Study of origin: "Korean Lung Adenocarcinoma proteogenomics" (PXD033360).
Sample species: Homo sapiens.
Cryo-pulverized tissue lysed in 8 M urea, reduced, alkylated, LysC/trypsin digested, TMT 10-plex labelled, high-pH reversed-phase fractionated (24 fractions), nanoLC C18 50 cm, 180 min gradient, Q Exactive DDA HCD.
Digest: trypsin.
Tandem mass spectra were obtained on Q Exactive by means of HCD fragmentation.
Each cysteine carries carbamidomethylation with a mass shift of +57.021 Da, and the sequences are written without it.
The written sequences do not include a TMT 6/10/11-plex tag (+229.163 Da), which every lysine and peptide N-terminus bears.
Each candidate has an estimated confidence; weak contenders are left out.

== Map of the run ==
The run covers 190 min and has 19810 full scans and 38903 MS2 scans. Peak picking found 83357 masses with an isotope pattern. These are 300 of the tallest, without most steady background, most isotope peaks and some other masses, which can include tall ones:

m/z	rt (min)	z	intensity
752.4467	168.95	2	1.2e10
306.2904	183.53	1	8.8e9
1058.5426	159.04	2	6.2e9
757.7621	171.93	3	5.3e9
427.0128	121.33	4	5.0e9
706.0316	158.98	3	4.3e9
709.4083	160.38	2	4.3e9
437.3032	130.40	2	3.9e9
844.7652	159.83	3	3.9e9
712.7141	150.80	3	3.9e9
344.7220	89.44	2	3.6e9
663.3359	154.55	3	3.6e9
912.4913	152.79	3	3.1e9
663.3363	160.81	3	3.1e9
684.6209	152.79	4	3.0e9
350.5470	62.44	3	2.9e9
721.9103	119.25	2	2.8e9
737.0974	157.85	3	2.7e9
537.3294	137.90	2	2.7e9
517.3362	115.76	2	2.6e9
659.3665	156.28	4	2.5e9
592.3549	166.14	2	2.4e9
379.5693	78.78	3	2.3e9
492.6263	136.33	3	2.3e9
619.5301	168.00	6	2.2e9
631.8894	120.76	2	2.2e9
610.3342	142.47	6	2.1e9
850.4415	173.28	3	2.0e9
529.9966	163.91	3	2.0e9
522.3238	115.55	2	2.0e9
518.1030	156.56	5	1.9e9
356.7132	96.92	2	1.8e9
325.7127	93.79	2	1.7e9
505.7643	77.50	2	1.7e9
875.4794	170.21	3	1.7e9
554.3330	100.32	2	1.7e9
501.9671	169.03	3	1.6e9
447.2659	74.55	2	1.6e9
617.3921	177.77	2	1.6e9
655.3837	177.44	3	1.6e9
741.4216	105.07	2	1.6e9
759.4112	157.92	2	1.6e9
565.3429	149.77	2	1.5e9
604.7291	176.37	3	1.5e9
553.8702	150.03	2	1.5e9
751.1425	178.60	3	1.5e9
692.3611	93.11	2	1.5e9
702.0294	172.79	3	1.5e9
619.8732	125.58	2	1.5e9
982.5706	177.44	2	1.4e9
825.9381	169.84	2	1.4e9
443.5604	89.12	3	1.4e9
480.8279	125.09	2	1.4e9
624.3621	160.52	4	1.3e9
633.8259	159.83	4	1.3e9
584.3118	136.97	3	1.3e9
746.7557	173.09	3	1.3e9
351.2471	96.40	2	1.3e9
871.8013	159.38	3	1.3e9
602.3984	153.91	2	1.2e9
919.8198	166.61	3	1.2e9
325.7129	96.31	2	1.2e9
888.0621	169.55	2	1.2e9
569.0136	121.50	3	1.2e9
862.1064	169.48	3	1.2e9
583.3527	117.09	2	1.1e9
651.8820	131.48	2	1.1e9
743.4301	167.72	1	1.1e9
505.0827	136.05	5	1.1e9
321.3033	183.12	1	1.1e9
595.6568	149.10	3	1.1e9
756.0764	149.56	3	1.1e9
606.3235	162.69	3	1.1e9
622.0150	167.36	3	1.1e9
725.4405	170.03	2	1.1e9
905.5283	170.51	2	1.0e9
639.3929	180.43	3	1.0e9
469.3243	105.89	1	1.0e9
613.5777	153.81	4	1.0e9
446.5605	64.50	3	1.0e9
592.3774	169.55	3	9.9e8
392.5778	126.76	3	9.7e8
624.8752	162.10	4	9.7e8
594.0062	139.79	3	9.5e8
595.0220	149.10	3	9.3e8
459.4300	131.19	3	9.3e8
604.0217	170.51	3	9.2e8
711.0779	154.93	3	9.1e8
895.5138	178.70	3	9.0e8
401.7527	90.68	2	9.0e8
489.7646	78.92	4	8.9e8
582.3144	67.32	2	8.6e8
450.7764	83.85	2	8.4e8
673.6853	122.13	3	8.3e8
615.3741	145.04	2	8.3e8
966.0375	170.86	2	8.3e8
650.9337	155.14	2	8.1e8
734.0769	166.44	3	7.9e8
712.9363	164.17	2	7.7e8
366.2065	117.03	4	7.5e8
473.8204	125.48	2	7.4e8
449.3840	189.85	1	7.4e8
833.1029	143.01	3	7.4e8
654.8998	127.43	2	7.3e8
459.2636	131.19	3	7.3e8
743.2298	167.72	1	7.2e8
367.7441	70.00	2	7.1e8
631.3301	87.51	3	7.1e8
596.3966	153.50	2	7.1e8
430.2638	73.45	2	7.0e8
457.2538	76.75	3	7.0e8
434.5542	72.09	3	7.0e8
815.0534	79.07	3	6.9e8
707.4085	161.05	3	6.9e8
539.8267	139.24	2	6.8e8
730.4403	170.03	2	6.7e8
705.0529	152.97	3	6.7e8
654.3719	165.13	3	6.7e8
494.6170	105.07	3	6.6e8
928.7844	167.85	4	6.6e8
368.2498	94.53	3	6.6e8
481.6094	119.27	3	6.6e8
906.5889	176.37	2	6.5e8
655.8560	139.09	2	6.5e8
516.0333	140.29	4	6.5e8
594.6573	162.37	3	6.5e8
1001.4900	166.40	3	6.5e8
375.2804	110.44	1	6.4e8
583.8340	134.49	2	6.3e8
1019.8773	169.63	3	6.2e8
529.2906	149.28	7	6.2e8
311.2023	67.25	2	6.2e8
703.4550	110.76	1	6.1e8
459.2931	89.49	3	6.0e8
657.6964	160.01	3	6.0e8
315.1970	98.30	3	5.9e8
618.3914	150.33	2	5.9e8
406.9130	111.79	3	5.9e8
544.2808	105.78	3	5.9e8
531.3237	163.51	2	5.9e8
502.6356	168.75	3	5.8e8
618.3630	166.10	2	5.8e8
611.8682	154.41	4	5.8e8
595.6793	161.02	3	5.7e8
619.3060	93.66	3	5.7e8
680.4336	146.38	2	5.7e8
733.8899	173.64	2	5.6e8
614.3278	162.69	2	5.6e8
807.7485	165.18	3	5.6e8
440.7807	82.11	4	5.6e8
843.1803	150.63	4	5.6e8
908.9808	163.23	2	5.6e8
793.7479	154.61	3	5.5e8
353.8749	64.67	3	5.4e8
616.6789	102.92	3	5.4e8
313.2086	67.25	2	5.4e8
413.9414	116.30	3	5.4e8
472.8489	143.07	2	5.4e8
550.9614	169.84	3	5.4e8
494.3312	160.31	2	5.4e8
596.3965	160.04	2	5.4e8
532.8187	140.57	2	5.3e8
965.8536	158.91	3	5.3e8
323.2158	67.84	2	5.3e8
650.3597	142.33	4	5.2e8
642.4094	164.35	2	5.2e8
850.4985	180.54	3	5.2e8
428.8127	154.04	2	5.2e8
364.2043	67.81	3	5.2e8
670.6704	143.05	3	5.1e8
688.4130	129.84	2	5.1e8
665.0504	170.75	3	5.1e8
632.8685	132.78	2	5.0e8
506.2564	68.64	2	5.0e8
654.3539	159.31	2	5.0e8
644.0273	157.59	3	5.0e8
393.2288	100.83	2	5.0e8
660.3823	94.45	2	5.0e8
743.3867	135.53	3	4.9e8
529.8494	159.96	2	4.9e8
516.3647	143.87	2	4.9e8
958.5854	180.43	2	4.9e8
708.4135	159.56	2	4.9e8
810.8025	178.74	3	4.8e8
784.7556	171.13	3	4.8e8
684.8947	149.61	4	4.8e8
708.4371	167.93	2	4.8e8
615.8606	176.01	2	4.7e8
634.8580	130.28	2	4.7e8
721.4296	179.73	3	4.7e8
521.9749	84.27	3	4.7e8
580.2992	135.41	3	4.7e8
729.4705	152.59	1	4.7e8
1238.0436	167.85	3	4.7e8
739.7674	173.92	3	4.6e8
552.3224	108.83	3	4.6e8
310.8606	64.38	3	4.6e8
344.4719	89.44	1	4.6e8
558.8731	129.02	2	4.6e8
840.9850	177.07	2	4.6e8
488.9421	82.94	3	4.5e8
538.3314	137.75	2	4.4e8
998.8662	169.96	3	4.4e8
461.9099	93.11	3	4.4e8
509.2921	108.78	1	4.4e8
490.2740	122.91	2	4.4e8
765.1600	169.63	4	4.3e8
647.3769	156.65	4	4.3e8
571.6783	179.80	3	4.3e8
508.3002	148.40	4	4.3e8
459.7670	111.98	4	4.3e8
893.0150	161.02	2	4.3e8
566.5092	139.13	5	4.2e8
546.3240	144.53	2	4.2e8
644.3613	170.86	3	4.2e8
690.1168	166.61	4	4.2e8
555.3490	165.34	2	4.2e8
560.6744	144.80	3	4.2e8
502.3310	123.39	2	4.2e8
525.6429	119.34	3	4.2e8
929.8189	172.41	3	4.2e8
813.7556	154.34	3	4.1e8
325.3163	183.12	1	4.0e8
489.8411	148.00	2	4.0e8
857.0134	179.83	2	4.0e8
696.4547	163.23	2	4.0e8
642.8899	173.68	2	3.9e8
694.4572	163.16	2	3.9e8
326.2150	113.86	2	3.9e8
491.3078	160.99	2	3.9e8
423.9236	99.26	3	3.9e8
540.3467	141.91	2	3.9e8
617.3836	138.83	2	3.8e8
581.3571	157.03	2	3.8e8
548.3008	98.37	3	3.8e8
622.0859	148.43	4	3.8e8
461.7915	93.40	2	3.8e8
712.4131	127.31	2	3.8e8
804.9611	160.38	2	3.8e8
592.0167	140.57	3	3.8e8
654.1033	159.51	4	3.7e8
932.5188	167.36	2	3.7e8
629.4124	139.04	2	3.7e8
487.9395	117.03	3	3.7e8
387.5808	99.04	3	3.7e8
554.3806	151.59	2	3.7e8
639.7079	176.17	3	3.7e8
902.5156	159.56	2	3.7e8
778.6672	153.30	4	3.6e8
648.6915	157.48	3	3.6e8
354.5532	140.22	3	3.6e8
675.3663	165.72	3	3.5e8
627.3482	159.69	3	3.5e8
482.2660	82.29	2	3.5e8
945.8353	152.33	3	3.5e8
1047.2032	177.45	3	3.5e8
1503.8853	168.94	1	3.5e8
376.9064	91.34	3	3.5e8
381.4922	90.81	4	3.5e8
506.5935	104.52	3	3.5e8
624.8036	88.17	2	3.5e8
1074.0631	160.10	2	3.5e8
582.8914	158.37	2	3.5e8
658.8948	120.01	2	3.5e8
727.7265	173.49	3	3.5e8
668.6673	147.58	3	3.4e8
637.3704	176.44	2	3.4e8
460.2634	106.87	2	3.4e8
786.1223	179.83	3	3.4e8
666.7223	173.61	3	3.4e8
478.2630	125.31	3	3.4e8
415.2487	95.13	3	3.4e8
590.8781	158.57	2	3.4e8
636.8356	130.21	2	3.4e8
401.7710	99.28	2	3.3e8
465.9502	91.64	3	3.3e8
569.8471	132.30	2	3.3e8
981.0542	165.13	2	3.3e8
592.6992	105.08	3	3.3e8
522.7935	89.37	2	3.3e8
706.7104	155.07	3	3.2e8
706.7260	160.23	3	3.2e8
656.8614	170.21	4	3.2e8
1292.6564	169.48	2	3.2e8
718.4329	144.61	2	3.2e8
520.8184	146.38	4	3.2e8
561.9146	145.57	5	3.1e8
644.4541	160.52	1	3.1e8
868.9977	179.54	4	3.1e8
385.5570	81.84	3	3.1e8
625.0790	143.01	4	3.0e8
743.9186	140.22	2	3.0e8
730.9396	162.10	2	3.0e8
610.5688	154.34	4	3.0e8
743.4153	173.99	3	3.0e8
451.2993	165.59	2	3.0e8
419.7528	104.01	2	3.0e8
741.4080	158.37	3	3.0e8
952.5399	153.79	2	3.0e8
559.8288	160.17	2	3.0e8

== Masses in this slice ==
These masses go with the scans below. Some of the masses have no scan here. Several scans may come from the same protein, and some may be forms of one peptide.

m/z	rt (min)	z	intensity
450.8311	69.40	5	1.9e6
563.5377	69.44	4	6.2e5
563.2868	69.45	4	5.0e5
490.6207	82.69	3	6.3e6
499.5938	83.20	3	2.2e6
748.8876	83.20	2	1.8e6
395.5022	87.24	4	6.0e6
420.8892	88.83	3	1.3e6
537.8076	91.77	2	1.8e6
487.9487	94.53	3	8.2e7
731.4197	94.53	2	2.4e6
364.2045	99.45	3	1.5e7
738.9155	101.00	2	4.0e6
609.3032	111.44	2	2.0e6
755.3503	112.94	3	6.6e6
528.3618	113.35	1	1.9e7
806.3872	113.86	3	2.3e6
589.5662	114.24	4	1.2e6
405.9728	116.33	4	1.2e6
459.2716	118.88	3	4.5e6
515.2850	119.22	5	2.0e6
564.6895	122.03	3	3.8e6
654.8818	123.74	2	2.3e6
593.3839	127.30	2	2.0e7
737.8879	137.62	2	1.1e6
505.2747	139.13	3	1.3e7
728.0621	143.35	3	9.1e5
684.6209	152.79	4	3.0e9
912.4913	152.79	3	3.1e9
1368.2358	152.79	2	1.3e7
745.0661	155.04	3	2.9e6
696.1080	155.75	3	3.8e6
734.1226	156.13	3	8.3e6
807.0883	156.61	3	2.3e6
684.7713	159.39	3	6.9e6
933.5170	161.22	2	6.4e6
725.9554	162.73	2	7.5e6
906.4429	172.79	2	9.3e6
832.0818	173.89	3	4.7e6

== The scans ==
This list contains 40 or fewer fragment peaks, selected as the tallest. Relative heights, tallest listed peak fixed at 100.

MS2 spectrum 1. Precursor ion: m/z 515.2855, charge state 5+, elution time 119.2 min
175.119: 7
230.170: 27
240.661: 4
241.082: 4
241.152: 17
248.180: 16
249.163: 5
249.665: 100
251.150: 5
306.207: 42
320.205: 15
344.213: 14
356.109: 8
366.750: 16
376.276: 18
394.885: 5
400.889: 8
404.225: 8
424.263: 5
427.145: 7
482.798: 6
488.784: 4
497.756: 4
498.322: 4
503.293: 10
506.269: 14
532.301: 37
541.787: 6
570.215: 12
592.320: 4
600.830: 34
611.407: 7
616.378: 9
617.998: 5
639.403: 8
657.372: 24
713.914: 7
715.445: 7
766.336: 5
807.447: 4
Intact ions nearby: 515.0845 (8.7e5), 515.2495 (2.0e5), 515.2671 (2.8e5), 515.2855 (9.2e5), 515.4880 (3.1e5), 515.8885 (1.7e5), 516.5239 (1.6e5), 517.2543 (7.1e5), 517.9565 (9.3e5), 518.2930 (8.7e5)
Candidates: {"NM(+15.99)VLQEDAILHSEDSLRK": "fairly confident"}
Matched peaks:
230.170: cleaved tag
344.213: b1
366.750: y4++
376.276: y1
400.889: y8+++
424.263: y5++
488.784: y6++
532.301: y7++
592.320: y8-NH3++
600.830: y8++
639.403: b4-CH4SO
657.372: y9++
713.914: y10++

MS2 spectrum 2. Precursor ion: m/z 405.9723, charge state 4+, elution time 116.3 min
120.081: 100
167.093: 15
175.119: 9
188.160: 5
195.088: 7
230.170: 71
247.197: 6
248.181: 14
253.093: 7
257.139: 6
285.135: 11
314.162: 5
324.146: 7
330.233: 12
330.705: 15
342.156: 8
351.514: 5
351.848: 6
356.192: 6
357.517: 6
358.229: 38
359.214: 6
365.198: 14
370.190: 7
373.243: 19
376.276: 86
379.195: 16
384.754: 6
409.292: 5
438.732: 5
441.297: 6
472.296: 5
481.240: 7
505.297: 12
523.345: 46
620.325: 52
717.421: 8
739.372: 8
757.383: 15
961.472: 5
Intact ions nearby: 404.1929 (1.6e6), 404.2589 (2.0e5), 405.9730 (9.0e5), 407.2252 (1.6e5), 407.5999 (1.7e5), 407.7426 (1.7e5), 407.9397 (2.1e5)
Candidates: {"QFDHFGHFK": "confident"}
Matched peaks:
120.081: imm. F
167.093: internal GH-CO
195.088: internal GH
230.170: cleaved tag
253.093: internal DH
257.139: internal HF-CO
285.135: internal HF
330.233: a1
330.705: y3++
342.156: internal HFG
358.229: b1
359.214: y4++
370.190: b4-H2O++
376.276: y1
379.195: b4++
481.240: b6++
505.297: b2
523.345: y2
620.325: b3
717.421: y4
739.372: b4-H2O
757.383: b4
961.472: b6

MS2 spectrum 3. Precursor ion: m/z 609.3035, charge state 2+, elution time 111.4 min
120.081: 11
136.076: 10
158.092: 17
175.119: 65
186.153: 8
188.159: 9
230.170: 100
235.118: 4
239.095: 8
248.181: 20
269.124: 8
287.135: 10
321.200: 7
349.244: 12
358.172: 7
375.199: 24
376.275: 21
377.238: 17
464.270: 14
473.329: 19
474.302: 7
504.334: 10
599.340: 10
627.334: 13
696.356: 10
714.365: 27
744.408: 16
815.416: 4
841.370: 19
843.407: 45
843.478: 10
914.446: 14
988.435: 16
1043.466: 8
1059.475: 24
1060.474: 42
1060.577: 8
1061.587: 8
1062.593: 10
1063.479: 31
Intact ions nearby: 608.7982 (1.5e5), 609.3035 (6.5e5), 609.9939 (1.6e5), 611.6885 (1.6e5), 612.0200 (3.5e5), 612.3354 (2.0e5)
Candidates: {"FSYSEAER": "confident"}
Matched peaks:
120.081: imm. F
136.076: imm. Y
158.092: y1-NH3
175.119: y1
230.170: cleaved tag
287.135: y2-NH3
349.244: a1
358.172: y3-NH3
375.199: y3
377.238: b1
464.270: b2
599.340: a3
627.334: b3
696.356: b4-H2O
714.365: b4
815.416: a5
841.370: y7
843.407: b5
914.446: b6

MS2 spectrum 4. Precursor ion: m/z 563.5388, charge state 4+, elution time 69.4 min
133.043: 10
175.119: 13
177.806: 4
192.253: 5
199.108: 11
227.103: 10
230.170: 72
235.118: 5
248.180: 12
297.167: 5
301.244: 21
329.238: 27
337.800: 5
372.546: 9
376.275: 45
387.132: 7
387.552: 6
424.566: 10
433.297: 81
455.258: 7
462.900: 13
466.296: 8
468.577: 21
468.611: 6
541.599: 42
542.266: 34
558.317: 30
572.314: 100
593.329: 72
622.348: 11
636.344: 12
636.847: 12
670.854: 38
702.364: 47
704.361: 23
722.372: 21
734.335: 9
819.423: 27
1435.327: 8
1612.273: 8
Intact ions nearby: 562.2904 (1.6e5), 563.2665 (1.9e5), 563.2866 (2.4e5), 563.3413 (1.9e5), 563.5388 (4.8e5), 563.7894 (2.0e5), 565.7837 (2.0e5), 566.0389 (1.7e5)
Candidates: {"VHTGERPHQCPECGK as its M+1 isotope": "confident"}
Matched peaks:
133.043: imm. C(cam)
199.108: internal PE-CO
227.103: internal PE
230.170: cleaved tag
235.118: internal PH
297.167: y3++
301.244: a1
329.238: b1
376.275: y1
387.132: internal CPE
424.566: b9+++
433.297: y2
455.258: b6++
466.296: b2
572.314: b8++
593.329: y3
636.344: b9++
636.847: b9++ M+1
704.361: y4-H2O
722.372: y4
819.423: y5

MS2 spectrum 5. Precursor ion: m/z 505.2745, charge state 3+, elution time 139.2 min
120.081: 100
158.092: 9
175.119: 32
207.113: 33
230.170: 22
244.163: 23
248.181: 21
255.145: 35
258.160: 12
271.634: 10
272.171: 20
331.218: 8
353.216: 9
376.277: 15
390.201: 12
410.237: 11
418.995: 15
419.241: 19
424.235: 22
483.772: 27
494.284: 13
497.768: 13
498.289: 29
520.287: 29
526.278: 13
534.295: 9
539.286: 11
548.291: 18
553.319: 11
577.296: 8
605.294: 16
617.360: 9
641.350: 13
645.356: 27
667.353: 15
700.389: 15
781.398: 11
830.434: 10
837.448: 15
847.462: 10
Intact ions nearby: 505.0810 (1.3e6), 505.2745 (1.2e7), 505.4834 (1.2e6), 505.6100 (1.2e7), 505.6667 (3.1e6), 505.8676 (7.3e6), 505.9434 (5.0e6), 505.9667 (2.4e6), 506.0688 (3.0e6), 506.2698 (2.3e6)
Candidates: {"REFANFTFPR": "confident"}
Matched peaks:
120.081: imm. F
158.092: y1-NH3
175.119: y1
230.170: cleaved tag
255.145: y2-NH3
258.160: b2++
272.171: y2
419.241: y3
424.235: b5++
497.768: b6++
498.289: b2-NH3
520.287: y4
539.286: b7-H2O++
548.291: b7++
645.356: b3-NH3
667.353: y5
781.398: y6
830.434: b5-NH3
847.462: b5

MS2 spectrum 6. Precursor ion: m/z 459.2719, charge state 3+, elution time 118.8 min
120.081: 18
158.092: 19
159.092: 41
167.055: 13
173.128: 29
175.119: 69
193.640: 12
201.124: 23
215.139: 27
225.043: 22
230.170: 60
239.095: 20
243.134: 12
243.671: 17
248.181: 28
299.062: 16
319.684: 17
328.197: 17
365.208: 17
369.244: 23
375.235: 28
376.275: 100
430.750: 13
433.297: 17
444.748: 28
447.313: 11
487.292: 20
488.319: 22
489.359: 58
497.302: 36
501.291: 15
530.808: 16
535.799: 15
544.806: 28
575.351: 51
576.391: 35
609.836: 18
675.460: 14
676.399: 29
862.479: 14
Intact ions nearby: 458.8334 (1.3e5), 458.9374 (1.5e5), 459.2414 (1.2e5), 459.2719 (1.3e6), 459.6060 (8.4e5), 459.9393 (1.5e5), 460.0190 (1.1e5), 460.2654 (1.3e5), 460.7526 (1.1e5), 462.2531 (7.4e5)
Candidates: {"RQWTSLSLR": "confident"}
Matched peaks:
158.092: y1-NH3
159.092: imm. W
175.119: y1
193.640: b1++
230.170: cleaved tag
375.235: y3
444.748: b5++
488.319: y4
497.302: b2-NH3
501.291: b6++
535.799: b7-H2O++
544.806: b7++
575.351: y5
676.399: y6
862.479: y7

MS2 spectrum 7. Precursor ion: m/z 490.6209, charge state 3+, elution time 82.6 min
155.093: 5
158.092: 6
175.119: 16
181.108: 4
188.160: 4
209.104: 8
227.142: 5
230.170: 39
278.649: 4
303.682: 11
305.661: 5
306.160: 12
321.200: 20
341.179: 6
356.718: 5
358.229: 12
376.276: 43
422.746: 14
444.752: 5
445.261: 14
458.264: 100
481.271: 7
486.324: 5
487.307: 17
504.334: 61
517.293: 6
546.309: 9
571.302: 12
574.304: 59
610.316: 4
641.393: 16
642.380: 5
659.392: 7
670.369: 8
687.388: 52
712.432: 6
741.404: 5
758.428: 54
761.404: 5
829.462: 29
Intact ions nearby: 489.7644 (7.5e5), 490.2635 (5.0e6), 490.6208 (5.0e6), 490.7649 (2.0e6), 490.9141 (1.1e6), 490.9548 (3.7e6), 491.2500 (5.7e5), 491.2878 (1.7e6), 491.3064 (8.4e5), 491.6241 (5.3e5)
Candidates: {"QSELAAHQK": "confident"}
Matched peaks:
181.108: internal AH-CO
209.104: internal AH
230.170: cleaved tag
321.200: y3++
356.718: y4++
358.229: b1
376.276: y1
445.261: b2
486.324: y2-H2O
487.307: y2-NH3
504.334: y2
546.309: a3
574.304: b3
641.393: y3
659.392: a4
687.388: b4
712.432: y4
741.404: b5-NH3
758.428: b5
829.462: b6

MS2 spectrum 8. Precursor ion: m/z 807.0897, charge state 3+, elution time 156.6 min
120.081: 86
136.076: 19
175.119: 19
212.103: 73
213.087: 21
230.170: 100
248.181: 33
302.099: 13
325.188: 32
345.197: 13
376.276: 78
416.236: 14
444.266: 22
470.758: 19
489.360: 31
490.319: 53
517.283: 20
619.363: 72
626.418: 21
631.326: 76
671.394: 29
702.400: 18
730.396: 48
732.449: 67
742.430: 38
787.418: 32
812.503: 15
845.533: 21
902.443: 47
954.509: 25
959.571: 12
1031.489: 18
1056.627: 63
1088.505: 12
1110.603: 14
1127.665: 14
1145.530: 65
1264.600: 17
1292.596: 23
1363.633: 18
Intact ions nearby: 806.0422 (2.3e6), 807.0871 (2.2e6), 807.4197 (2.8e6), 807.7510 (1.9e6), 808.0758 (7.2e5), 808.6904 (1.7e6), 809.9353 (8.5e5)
Candidates: {"DATNVGDEGGFAPNILENK": "confident"}
Matched peaks:
120.081: imm. F
212.103: internal PN
230.170: cleaved tag
302.099: internal GDE
325.188: internal PNI
345.197: b1
376.276: y1
416.236: b2
490.319: y2
517.283: b3
619.363: y3
631.326: b4
702.400: a5
730.396: b5
732.449: y4
787.418: b6
845.533: y5
902.443: b7
959.571: y6
1031.489: b8
1056.627: y7
1088.505: b9
1127.665: y8
1145.530: b10
1264.600: a11
1292.596: b11
1363.633: b12

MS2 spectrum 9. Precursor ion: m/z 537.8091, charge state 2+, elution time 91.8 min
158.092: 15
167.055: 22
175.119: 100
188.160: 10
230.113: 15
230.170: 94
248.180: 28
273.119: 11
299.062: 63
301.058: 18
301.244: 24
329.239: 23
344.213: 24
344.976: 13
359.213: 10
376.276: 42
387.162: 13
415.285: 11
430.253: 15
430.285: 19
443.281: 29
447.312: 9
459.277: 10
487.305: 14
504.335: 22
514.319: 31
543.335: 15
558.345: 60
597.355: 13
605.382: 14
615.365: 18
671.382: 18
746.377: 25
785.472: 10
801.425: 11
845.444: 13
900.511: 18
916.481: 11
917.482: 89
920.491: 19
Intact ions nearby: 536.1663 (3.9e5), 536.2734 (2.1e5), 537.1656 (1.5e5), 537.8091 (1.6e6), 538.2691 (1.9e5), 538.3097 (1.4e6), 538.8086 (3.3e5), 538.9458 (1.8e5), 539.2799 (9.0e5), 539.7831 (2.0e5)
Candidates: {"VTQINDR": "confident"}
Matched peaks:
158.092: y1-NH3
175.119: y1
230.170: cleaved tag
273.119: y2-NH3
301.244: a1
329.239: b1
387.162: y3-NH3
430.285: b2
558.345: b3
746.377: y6
785.472: b5

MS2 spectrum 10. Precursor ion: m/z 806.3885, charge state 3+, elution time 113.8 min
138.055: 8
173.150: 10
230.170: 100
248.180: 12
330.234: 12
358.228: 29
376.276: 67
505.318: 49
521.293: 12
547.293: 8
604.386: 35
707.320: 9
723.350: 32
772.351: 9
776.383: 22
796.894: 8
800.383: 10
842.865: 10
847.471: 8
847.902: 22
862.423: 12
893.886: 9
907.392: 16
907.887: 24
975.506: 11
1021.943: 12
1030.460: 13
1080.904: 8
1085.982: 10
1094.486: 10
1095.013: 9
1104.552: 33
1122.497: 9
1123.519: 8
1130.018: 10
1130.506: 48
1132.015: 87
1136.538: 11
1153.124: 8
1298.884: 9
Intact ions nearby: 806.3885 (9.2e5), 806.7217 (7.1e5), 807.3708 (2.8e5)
Candidates: {"QYSDRLECCENEVEK": "confident"}
Matched peaks:
230.170: cleaved tag
330.234: a1
358.228: b1
376.276: y1
505.318: y2
521.293: b2
604.386: y3
723.350: b4
800.383: parent-H2O+++
842.865: b11++
847.471: y5
847.902: y11++
862.423: b5-NH3
907.392: b12++
907.887: b12++ M+1
975.506: b6-NH3
1021.943: y14-NH3++
1030.460: y14++
1104.552: b7-NH3
1136.538: y7

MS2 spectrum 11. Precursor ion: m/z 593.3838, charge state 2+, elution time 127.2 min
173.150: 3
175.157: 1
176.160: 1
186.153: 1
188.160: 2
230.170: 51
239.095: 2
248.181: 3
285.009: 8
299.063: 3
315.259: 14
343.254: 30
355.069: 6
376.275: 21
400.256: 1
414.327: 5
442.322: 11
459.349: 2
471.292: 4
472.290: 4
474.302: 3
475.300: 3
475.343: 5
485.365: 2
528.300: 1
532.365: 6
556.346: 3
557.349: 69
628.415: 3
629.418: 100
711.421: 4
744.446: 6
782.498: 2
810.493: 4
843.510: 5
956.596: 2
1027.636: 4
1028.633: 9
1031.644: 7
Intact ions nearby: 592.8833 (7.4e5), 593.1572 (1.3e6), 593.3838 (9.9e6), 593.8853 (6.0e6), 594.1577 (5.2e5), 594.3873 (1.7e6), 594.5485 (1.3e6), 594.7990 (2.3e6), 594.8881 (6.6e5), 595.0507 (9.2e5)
Candidates: {"LVDPGVK": "confident"}
Matched peaks:
230.170: cleaved tag
315.259: a1
343.254: b1
376.275: y1
414.327: a2
442.322: b2
475.343: y2
532.365: y3
557.349: b3
629.418: y4
711.421: b5
744.446: y5
782.498: a6
810.493: b6
843.510: y6

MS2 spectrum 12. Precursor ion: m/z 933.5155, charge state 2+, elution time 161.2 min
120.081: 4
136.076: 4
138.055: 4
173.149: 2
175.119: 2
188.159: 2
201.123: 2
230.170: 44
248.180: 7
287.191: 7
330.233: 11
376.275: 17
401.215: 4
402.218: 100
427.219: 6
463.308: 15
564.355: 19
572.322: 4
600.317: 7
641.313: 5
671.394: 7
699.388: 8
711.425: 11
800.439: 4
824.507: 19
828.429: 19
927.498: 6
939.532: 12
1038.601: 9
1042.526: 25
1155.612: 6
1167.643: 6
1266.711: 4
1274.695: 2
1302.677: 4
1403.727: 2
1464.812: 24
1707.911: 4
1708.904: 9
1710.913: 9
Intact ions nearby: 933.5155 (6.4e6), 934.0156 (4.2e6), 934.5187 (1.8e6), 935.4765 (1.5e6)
Candidates: {"GN(+0.98)PTVEVDLFTSK": "confident"}
Matched peaks:
120.081: imm. F
201.123: internal TV
230.170: cleaved tag
287.191: b1
376.275: y1
402.218: b2
427.219: internal PTVE
463.308: y2
564.355: y3
572.322: a4
600.317: b4
641.313: internal PTVEVD
671.394: a5
699.388: b5
711.425: y4
800.439: a6
824.507: y5
828.429: b6
927.498: b7
939.532: y6
1038.601: y7
1042.526: b8
1155.612: b9
1167.643: y8
1266.711: y9
1302.677: b10
1403.727: b11
1464.812: y11

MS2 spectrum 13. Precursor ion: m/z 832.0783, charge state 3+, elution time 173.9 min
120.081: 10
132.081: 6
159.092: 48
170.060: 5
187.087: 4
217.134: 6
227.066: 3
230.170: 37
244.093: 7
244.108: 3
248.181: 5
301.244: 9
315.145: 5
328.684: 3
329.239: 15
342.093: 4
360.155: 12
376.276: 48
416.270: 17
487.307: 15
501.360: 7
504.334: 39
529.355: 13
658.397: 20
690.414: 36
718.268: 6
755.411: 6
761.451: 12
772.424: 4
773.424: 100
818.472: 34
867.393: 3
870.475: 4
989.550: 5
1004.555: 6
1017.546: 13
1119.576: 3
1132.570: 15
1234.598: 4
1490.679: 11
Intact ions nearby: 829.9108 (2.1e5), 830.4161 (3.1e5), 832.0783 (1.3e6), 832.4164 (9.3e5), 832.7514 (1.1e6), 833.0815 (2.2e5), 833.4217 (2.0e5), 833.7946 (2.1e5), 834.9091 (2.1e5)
Candidates: {"VSIEDPFDQDDWGAWQK": "confident"}
Matched peaks:
120.081: imm. F
159.092: imm. W
230.170: cleaved tag
244.093: internal DQ
244.108: internal WG
301.244: a1
315.145: internal WQ
329.239: b1
360.155: internal DPF
376.276: y1
416.270: b2
487.307: y2-NH3
501.360: a3
504.334: y2
529.355: b3
658.397: b4
690.414: y3
718.268: internal PFDQDD
755.411: b5-H2O
761.451: y4
773.424: b5
818.472: y5
870.475: b6
989.550: a7
1004.555: y6
1017.546: b7
1119.576: y7
1132.570: b8
1234.598: y8
1490.679: b11

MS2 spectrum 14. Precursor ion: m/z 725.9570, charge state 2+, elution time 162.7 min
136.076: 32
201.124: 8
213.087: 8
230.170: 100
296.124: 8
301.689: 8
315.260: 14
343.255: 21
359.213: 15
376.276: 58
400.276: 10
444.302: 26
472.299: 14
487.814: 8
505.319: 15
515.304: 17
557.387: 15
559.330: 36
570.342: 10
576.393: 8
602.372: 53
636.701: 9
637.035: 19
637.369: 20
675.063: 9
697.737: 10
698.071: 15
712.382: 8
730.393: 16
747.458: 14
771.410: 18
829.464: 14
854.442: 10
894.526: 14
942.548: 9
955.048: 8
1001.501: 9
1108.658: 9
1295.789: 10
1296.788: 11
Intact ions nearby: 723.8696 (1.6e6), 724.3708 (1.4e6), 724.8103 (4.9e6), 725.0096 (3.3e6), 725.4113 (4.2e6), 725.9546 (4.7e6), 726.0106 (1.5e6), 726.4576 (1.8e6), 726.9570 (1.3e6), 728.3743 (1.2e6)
Candidates: {"LTLFGNSLK": "confident"}
Matched peaks:
230.170: cleaved tag
315.260: a1
343.255: b1
376.276: y1
444.302: b2
557.387: b3
576.393: y3
747.458: y5
894.526: y6
1108.658: y8

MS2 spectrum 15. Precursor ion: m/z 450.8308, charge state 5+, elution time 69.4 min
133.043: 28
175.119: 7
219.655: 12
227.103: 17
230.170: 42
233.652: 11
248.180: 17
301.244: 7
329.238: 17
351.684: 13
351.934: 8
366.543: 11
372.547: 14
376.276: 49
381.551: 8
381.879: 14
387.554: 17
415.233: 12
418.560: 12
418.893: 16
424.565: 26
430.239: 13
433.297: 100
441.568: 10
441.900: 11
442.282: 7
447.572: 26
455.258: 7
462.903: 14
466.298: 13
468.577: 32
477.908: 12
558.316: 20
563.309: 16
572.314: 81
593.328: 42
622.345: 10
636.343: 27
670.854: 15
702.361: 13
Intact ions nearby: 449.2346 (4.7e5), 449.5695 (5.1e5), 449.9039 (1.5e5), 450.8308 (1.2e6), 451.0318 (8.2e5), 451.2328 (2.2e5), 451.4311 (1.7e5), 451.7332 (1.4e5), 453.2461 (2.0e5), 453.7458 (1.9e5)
Candidates: {"VHTGERPHQCPECGK": "confident"}
Matched peaks:
133.043: imm. C(cam)
227.103: internal PE
230.170: cleaved tag
233.652: b2++
301.244: a1
329.238: b1
376.276: y1
381.879: b8+++
424.565: b9+++
433.297: y2
455.258: b6++
466.298: b2
477.908: b10+++
563.309: b8-H2O++
572.314: b8++
593.328: y3
636.343: b9++

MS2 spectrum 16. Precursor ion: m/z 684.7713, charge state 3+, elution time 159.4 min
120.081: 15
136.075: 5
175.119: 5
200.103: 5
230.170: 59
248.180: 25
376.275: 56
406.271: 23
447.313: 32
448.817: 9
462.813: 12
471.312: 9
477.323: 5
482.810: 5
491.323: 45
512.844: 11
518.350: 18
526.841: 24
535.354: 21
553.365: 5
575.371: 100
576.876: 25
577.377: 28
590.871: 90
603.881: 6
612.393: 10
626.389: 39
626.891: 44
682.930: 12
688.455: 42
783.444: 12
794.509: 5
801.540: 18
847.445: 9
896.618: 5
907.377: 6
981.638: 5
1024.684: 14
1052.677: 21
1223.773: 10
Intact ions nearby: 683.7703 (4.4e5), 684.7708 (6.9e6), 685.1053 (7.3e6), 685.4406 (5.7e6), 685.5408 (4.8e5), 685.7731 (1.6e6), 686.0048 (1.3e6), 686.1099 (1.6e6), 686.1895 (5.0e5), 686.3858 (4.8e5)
Candidates: {"RLAIQLGAQALLGAAK": "confident"}
Matched peaks:
200.103: internal AQ
230.170: cleaved tag
376.275: y1
406.271: b5++
447.313: y2
462.813: b6++
482.810: b7-NH3++
491.323: b7++
518.350: y3
526.841: b8++
553.365: b3-NH3
575.371: y4
590.871: b9++
626.389: b10++
626.891: b10++ M+1
682.930: b11++
688.455: y5
794.509: b5-NH3
801.540: y6
981.638: b7
1024.684: a8
1052.677: b8

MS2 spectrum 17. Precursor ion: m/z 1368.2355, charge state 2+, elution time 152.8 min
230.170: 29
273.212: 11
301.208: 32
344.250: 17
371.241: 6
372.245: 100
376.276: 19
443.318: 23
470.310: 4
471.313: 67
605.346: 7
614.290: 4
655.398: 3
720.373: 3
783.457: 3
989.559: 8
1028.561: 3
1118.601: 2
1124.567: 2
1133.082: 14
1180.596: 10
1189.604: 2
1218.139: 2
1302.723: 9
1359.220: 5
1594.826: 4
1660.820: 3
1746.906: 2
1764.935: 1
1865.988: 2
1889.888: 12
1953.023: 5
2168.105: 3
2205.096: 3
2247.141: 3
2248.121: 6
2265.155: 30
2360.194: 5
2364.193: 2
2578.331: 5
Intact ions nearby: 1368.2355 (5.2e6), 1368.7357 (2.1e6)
Candidates: {"AAVPSGASTGIYEALELRDNDK": "confident"}
Matched peaks:
230.170: cleaved tag
273.212: a1
301.208: b1
344.250: a2
372.245: b2
376.276: y1
443.318: a3
471.313: b3
605.346: y3
655.398: b5
720.373: y4
783.457: b7
989.559: y6
1028.561: b10
1118.601: y7
1124.567: y19-NH3++
1133.082: y19++
1180.596: b21++
1218.139: y21++
1302.723: y9
1359.220: parent-H2O++
1594.826: y11
1746.906: b16
1764.935: y13
1865.988: y14
1953.023: y15
2168.105: y18
2247.141: y19-H2O
2248.121: y19-NH3
2265.155: y19
2360.194: b21

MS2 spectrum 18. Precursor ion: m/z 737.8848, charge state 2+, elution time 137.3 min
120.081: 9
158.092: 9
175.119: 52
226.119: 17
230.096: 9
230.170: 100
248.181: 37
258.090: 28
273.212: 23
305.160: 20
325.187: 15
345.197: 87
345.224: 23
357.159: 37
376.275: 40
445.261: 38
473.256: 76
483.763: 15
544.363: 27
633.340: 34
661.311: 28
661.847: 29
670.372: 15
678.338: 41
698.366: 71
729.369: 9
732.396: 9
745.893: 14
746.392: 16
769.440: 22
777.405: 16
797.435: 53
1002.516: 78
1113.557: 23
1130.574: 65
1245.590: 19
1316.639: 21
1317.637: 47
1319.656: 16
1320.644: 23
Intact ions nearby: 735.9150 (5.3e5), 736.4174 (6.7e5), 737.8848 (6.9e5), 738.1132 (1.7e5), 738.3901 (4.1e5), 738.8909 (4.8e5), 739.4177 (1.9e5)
Candidates: {"DQPQVPCVFR": "confident"}
Matched peaks:
120.081: imm. F
158.092: y1-NH3
175.119: y1
226.119: internal QP
230.096: internal PC-CO
230.170: cleaved tag
258.090: internal PC
305.160: y2-NH3
325.187: internal PQV
345.197: b1
357.159: internal VPC
445.261: a2
473.256: b2
661.311: y5-NH3
670.372: a4
678.338: y5
698.366: b4
729.369: parent-NH3++
769.440: a5
777.405: y6
797.435: b5
1002.516: y8
1113.557: y9-NH3
1130.574: y9

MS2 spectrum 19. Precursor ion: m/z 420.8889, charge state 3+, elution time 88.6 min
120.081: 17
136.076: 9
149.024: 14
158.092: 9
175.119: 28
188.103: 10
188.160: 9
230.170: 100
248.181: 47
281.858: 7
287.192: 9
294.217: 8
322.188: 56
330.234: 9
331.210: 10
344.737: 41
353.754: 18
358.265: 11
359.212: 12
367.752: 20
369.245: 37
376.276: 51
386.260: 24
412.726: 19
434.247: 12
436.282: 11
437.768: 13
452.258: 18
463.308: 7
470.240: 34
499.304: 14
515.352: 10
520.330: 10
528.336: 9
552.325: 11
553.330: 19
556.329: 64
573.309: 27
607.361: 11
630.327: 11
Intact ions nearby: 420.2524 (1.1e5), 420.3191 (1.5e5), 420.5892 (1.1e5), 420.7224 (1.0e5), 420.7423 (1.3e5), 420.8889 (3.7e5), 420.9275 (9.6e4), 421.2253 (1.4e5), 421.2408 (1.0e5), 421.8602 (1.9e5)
Candidates: {"RPPEDDFR": "tentative"}
Matched peaks:
120.081: imm. F
158.092: y1-NH3
175.119: y1
230.170: cleaved tag
322.188: y2
412.726: b5++
470.240: b6++

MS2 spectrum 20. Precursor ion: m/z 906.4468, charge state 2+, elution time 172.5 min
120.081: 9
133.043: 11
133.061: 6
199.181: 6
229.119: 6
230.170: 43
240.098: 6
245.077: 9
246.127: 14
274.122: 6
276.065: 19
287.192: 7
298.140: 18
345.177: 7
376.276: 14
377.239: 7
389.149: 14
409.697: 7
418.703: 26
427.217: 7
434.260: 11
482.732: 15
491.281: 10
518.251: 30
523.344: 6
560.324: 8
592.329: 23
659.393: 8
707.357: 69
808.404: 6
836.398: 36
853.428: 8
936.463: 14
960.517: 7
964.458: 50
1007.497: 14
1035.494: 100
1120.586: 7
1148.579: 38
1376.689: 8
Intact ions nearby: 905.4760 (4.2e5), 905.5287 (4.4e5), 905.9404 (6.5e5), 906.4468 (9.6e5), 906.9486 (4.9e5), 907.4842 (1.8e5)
Candidates: {"GFGTDEQAIIDCLGS": "fairly confident"}
Matched peaks:
120.081: imm. F
133.043: imm. C(cam)
229.119: internal ID
230.170: cleaved tag
245.077: internal DE
246.127: internal CL-CO
274.122: internal CL
276.065: internal DC
287.192: b1
389.149: internal IDC
434.260: b2
491.281: b3
592.329: b4
707.357: b5
808.404: a6
836.398: b6
936.463: a7
964.458: b7
1007.497: a8
1035.494: b8
1120.586: a9
1148.579: b9
1376.689: b11

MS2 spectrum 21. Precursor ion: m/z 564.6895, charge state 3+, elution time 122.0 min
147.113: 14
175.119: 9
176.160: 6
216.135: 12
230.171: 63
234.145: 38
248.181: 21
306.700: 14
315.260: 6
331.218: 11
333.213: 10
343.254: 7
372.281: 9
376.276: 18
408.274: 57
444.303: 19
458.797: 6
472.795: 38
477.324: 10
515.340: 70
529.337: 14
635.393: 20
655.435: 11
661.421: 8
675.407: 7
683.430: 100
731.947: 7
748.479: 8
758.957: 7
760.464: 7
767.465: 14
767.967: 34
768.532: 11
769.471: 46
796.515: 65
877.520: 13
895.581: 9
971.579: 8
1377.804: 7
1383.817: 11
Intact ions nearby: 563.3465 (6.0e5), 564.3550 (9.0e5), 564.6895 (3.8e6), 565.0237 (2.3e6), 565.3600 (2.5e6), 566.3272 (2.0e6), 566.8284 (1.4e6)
Candidates: {"LKDELASTK": "confident"}
Matched peaks:
230.171: cleaved tag
315.260: a1
343.254: b1
376.276: y1
408.274: b3++
472.795: b4++
477.324: y2
529.337: b5++
635.393: y4
675.407: y8++
748.479: y5
877.520: y6

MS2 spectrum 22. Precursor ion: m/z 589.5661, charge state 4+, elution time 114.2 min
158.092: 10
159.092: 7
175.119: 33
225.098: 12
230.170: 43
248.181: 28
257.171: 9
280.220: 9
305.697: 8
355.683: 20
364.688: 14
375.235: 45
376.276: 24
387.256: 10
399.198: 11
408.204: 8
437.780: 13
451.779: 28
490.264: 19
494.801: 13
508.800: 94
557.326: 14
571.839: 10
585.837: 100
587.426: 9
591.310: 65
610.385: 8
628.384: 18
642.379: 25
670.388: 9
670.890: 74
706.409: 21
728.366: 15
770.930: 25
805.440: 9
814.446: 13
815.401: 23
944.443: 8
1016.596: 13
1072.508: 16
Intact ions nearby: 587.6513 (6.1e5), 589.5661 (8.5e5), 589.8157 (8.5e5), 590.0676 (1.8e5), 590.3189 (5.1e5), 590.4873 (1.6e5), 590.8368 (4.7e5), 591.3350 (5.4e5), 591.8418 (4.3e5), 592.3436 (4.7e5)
Candidates: {"KWENPGLGAESHTDSLR": "confident"}
Matched peaks:
158.092: y1-NH3
159.092: imm. W
175.119: y1
225.098: internal SH
230.170: cleaved tag
355.683: y6-H2O++
364.688: y6++
375.235: y3
387.256: b2++
399.198: y7-H2O++
408.204: y7++
451.779: b3++
490.264: y4
508.800: b4++
557.326: b5++
585.837: b6++
587.426: b1
591.310: y5
642.379: b7++
670.890: b8++
706.409: b9++
728.366: y6
770.930: b10++
805.440: b11-H2O++
814.446: b11++
815.401: y7
944.443: y8
1016.596: b4
1072.508: y10

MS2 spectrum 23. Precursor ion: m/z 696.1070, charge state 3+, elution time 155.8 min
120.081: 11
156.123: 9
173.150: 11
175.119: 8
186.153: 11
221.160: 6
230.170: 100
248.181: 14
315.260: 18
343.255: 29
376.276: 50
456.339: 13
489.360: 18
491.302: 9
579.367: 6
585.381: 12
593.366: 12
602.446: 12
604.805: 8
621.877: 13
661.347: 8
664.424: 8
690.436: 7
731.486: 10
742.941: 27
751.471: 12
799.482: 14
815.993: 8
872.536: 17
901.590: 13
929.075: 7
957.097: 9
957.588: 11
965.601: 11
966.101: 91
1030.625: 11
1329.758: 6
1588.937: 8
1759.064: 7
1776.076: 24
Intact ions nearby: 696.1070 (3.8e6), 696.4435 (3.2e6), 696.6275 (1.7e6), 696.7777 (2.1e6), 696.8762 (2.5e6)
Candidates: {"ILENKEGLELLK": "confident"}
Matched peaks:
230.170: cleaved tag
315.260: a1
343.255: b1
376.276: y1
456.339: b2
489.360: y2
585.381: b3
593.366: b6++
602.446: y3
621.877: b7++
690.436: parent-NH3+++
731.486: y4
742.941: b9++
751.471: y9++
799.482: b10++
815.993: y10++
872.536: y11++
901.590: y6

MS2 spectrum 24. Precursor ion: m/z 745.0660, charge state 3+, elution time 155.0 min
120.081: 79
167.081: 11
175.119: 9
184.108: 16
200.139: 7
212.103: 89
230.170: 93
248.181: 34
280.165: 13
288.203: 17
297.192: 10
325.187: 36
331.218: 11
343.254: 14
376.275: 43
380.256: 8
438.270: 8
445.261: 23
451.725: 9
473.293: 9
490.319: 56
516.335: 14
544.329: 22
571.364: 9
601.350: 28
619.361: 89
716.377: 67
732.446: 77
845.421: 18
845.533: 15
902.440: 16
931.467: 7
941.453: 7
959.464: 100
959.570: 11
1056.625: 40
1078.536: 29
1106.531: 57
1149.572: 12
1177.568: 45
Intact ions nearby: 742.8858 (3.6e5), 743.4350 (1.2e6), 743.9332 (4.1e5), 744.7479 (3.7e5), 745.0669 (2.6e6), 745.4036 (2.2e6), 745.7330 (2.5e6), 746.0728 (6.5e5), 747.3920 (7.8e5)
Compared with scan 8, this peptide measures about 186.07 Da lighter. The peaks in common include that scan's y1, y2, y3, y4, y5, y6 and y7. Moved by the same mass: scan 8's b3 to 331.218 (b1 here), b4 to 445.261 (b2 here), b5 to 544.329 (b3 here), b6 to 601.350 (b4 here), b7 to 716.377 (b5 here).
Candidates: {"TNVGDEGGFAPNILENK": "confident"}
Matched peaks:
120.081: imm. F
184.108: internal PN-CO
212.103: internal PN
230.170: cleaved tag
325.187: internal PNI
331.218: b1
376.275: y1
438.270: internal PNIL
445.261: b2
473.293: y2-NH3
490.319: y2
516.335: a3
544.329: b3
601.350: b4
619.361: y3
716.377: b5
732.446: y4
845.421: b6
845.533: y5
902.440: b7
931.467: a8
941.453: b8-H2O
959.464: b8
959.570: y6
1056.625: y7
1078.536: a9
1106.531: b9
1149.572: a10
1177.568: b10

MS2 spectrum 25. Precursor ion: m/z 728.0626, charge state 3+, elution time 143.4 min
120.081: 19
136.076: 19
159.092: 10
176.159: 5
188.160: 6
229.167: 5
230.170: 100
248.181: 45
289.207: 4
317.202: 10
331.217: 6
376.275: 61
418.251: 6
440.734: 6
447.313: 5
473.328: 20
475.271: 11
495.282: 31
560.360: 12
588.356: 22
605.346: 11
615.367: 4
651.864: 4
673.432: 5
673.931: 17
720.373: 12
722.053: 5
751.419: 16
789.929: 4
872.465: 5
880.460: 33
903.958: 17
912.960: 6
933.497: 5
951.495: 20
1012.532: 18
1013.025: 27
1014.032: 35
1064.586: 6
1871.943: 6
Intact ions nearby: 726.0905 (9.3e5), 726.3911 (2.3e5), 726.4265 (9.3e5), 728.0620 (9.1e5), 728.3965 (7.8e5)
Compared with scan 17, this peptide measures about 553.29 Da lighter. The peaks in common include scan 17's y1, y3 and y4. Moved by the same mass, divided by the ion's charge: scan 17's b10 to 475.271 (b3 here), b21++ to 903.958 (b14++ here).
Candidates: {"STGIYEALELRDNDK": "confident"}
Matched peaks:
136.076: imm. Y
230.170: cleaved tag
289.207: a1
317.202: b1
376.275: y1
418.251: b2
475.271: b3
495.282: y6++
560.360: a4
588.356: b4
605.346: y3
651.864: y9++
720.373: y4
722.053: parent-H2O+++
751.419: b5
880.460: b6
903.958: b14++
933.497: y14++
951.495: b7
1064.586: b8

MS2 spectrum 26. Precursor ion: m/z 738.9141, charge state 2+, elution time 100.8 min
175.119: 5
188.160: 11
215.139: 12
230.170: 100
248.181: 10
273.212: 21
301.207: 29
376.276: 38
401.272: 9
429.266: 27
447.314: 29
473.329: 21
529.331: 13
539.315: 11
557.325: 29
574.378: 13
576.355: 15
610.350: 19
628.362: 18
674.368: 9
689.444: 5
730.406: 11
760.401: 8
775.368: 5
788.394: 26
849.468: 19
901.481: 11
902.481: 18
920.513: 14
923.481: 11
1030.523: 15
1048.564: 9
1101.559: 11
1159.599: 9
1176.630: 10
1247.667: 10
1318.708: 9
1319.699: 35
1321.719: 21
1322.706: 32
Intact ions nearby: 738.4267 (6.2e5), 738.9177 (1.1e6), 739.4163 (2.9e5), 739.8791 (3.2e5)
Candidates: {"AQQACIEAK": "confident"}
Matched peaks:
230.170: cleaved tag
273.212: a1
301.207: b1
376.276: y1
401.272: a2
429.266: b2
447.314: y2
529.331: a3
539.315: b3-H2O
557.325: b3
576.355: y3
610.350: b4-H2O
628.362: b4
689.444: y4
730.406: parent-NH3++
760.401: a5
788.394: b5
849.468: y5
901.481: b6
920.513: y6
1030.523: b7
1048.564: y7
1101.559: b8
1159.599: y8-NH3
1176.630: y8

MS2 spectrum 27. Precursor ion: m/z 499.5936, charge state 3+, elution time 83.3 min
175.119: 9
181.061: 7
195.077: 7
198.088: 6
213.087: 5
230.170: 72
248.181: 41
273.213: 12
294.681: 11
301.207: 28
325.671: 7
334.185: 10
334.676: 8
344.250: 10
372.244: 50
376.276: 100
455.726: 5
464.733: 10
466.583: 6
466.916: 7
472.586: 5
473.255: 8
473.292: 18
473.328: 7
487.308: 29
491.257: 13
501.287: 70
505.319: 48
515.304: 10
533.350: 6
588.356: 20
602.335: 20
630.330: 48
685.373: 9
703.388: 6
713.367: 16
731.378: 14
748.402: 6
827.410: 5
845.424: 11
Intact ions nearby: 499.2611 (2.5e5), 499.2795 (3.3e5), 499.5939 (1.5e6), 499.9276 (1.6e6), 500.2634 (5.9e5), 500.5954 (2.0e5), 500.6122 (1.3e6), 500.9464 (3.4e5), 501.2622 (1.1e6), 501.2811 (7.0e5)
Candidates: {"AAEETNM(+15.99)EK": "confident"}
Matched peaks:
230.170: cleaved tag
273.213: a1
301.207: b1
344.250: a2
372.244: b2
376.276: y1
473.292: a3
487.308: y2-H2O
501.287: b3
505.319: y2
588.356: y3-CH4SO
602.335: a4
630.330: b4
713.367: b5-H2O
731.378: b5
827.410: b6-H2O
845.424: b6

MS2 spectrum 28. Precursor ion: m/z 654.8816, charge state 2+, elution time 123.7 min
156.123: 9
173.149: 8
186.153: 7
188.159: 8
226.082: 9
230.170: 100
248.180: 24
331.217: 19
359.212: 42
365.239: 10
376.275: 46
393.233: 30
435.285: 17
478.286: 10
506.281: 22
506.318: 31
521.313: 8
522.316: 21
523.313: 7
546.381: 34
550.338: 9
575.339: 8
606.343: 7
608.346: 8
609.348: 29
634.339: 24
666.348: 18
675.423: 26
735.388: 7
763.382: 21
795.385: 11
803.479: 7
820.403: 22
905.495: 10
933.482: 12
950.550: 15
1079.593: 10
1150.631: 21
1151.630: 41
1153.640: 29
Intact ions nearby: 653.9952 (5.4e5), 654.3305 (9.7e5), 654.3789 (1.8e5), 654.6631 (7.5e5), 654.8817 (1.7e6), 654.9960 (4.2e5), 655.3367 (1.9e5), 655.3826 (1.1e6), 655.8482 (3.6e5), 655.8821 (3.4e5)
Candidates: {"EFQEGLK": "confident"}
Matched peaks:
230.170: cleaved tag
331.217: a1
359.212: b1
376.275: y1
478.286: a2
506.281: b2
546.381: y3
606.343: a3
634.339: b3
675.423: y4
735.388: a4
763.382: b4
803.479: y5
820.403: b5
905.495: a6
933.482: b6
950.550: y6

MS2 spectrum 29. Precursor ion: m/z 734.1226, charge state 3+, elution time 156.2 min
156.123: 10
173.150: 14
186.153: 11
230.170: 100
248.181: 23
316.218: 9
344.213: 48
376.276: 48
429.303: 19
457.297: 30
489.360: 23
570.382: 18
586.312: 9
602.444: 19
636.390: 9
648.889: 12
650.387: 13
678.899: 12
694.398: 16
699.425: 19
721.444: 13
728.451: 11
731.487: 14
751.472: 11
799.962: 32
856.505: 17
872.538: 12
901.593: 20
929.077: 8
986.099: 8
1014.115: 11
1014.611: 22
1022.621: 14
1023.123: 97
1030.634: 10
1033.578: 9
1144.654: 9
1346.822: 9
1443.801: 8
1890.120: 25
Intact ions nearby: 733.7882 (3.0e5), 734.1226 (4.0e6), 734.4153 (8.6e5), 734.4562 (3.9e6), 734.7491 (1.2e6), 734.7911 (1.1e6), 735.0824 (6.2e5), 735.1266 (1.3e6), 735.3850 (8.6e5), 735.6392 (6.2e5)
Against scan 23, the neutral mass is about 114.05 Da heavier. Recurring here: scan 23's y1, y2, y3, y4, y6, y9++ and y11++. Moved by the same mass, divided by the ion's charge: scan 23's b1 to 457.297 (b2 here), b2 to 570.382 (b3 here), b3 to 699.425 (b4 here), b6++ to 650.387 (b7++ here), b7++ to 678.899 (b8++ here).
Candidates: {"NILENKEGLELLK": "confident"}
Matched peaks:
230.170: cleaved tag
316.218: a1
344.213: b1
376.276: y1
429.303: a2
457.297: b2
489.360: y2
570.382: b3
602.444: y3
650.387: b7++
678.899: b8++
699.425: b4
728.451: parent-NH3+++
731.487: y4
751.472: y9++
799.962: b10++
856.505: b11++
872.538: y11++
901.593: y6
929.077: y12++
1030.634: y7

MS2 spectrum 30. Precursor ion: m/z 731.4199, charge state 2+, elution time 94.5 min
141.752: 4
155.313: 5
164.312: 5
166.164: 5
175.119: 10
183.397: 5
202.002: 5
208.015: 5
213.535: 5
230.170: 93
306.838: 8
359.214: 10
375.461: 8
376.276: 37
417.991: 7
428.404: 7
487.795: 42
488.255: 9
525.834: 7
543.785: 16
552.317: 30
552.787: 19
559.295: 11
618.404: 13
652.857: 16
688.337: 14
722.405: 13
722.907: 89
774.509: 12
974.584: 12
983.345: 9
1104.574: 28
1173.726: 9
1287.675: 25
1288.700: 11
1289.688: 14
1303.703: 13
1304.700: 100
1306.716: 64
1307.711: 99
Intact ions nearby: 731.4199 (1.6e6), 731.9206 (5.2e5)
Candidates: {"EEAERLEK": "fairly confident"}
Matched peaks:
230.170: cleaved tag
359.214: b1
376.276: y1
487.795: y6++
488.255: b2
543.785: b7++
552.317: y7++
559.295: b3
618.404: y3
688.337: b4
722.907: parent-NH3++
774.509: y4
974.584: y6

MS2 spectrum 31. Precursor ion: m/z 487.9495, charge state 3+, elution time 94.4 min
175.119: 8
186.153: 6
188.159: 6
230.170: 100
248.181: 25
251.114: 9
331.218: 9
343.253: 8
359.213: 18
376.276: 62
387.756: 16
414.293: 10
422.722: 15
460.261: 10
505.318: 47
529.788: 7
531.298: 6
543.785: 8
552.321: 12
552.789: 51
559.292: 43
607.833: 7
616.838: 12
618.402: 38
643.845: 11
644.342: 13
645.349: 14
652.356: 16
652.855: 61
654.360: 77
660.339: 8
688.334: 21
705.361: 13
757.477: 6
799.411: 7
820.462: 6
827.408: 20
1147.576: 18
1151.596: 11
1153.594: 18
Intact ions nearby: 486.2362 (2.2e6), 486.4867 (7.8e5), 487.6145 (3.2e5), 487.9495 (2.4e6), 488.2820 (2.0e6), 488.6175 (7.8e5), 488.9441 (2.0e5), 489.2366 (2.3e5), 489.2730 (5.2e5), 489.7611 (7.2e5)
The same neutral mass as scan 30, in a different charge state and at about the same time. Shared peaks include that scan's b1, b3, b4, b7++, y1, y3 and y7++.
Candidates: {"EEAERLEK": "confident"}
Matched peaks:
230.170: cleaved tag
331.218: a1
359.213: b1
376.276: y1
387.756: y4++
422.722: b5++
460.261: a2
505.318: y2
531.298: a3
543.785: b7++
552.321: y7++
559.292: b3
618.402: y3
660.339: a4
688.334: b4
757.477: y4-NH3
827.408: b5-NH3

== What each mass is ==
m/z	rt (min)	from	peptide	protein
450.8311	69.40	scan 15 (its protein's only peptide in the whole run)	VHTGERPHQCPECGK	REPIN1 (rests on one peptide)
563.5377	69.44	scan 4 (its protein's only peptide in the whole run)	VHTGERPHQCPECGK as its M+1 isotope	REPIN1 (rests on one peptide)
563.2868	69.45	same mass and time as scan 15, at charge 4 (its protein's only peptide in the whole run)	VHTGERPHQCPECGK	REPIN1 (rests on one peptide)
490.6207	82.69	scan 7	QSELAAHQK	PSMA1
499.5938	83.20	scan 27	AAEETNM(+15.99)EK	LIMA1
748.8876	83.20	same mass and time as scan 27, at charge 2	AAEETNM(+15.99)EK	LIMA1
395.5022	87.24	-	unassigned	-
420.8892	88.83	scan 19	RPPEDDFR (only a guess)	RBM12B, if the peptide is right
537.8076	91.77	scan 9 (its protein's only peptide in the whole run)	VTQINDR	WIPF3 (rests on one peptide)
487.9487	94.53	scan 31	EEAERLEK	RDX
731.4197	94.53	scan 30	EEAERLEK	RDX
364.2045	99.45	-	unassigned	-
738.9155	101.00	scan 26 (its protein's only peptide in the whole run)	AQQACIEAK	STUB1 (rests on one peptide)
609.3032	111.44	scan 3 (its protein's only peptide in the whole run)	FSYSEAER	SLC27A3 (rests on one peptide)
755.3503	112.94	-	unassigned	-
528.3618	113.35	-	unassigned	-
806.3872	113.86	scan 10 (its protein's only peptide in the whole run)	QYSDRLECCENEVEK	NUB1 (rests on one peptide)
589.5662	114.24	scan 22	KWENPGLGAESHTDSLR	LIMA1
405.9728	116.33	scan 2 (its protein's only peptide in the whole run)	QFDHFGHFK	ZNF131 (rests on one peptide)
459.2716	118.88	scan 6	RQWTSLSLR	LIMA1
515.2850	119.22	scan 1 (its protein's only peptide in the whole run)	NM(+15.99)VLQEDAILHSEDSLRK	BORCS7 (rests on one peptide)
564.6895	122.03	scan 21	LKDELASTK	BCAP31
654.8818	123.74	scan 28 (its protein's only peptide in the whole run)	EFQEGLK	BCHE (rests on one peptide)
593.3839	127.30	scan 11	LVDPGVK	SRP54
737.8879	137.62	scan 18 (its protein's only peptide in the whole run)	DQPQVPCVFR	NAT1 (rests on one peptide)
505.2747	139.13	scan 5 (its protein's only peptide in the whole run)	REFANFTFPR	SNX27 (rests on one peptide)
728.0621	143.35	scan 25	STGIYEALELRDNDK	ENO1
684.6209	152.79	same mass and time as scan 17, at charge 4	AAVPSGASTGIYEALELRDNDK	ENO1
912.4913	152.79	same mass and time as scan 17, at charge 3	AAVPSGASTGIYEALELRDNDK	ENO1
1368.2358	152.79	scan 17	AAVPSGASTGIYEALELRDNDK	ENO1
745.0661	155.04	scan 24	TNVGDEGGFAPNILENK	ENO1
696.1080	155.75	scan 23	ILENKEGLELLK	ENO1
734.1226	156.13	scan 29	NILENKEGLELLK	ENO1
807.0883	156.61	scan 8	DATNVGDEGGFAPNILENK	ENO1
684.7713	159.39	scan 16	RLAIQLGAQALLGAAK	PYCR2
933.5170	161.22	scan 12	GN(+0.98)PTVEVDLFTSK	ENO1
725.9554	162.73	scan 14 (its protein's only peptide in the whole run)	LTLFGNSLK	LRRC15 (rests on one peptide)
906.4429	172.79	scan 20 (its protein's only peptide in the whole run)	GFGTDEQAIIDCLGS	ANXA11 (rests on one peptide)
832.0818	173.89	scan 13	VSIEDPFDQDDWGAWQK	ENO1

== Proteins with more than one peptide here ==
- Scans 6, 22 and 27: 3 peptides of LIM domain and actin-binding protein 1 (LIMA1, Q9UHB6). These scans cover residues 9-17, 44-52 and 75-91 of its 759 residues.
- Scans 8, 12, 13, 17, 23, 24, 25 and 29: 8 peptides of Alpha-enolase (ENO1, P06733). These scans cover residues 16-28, 33-54, 203-228 and 290-306 of its 434 residues.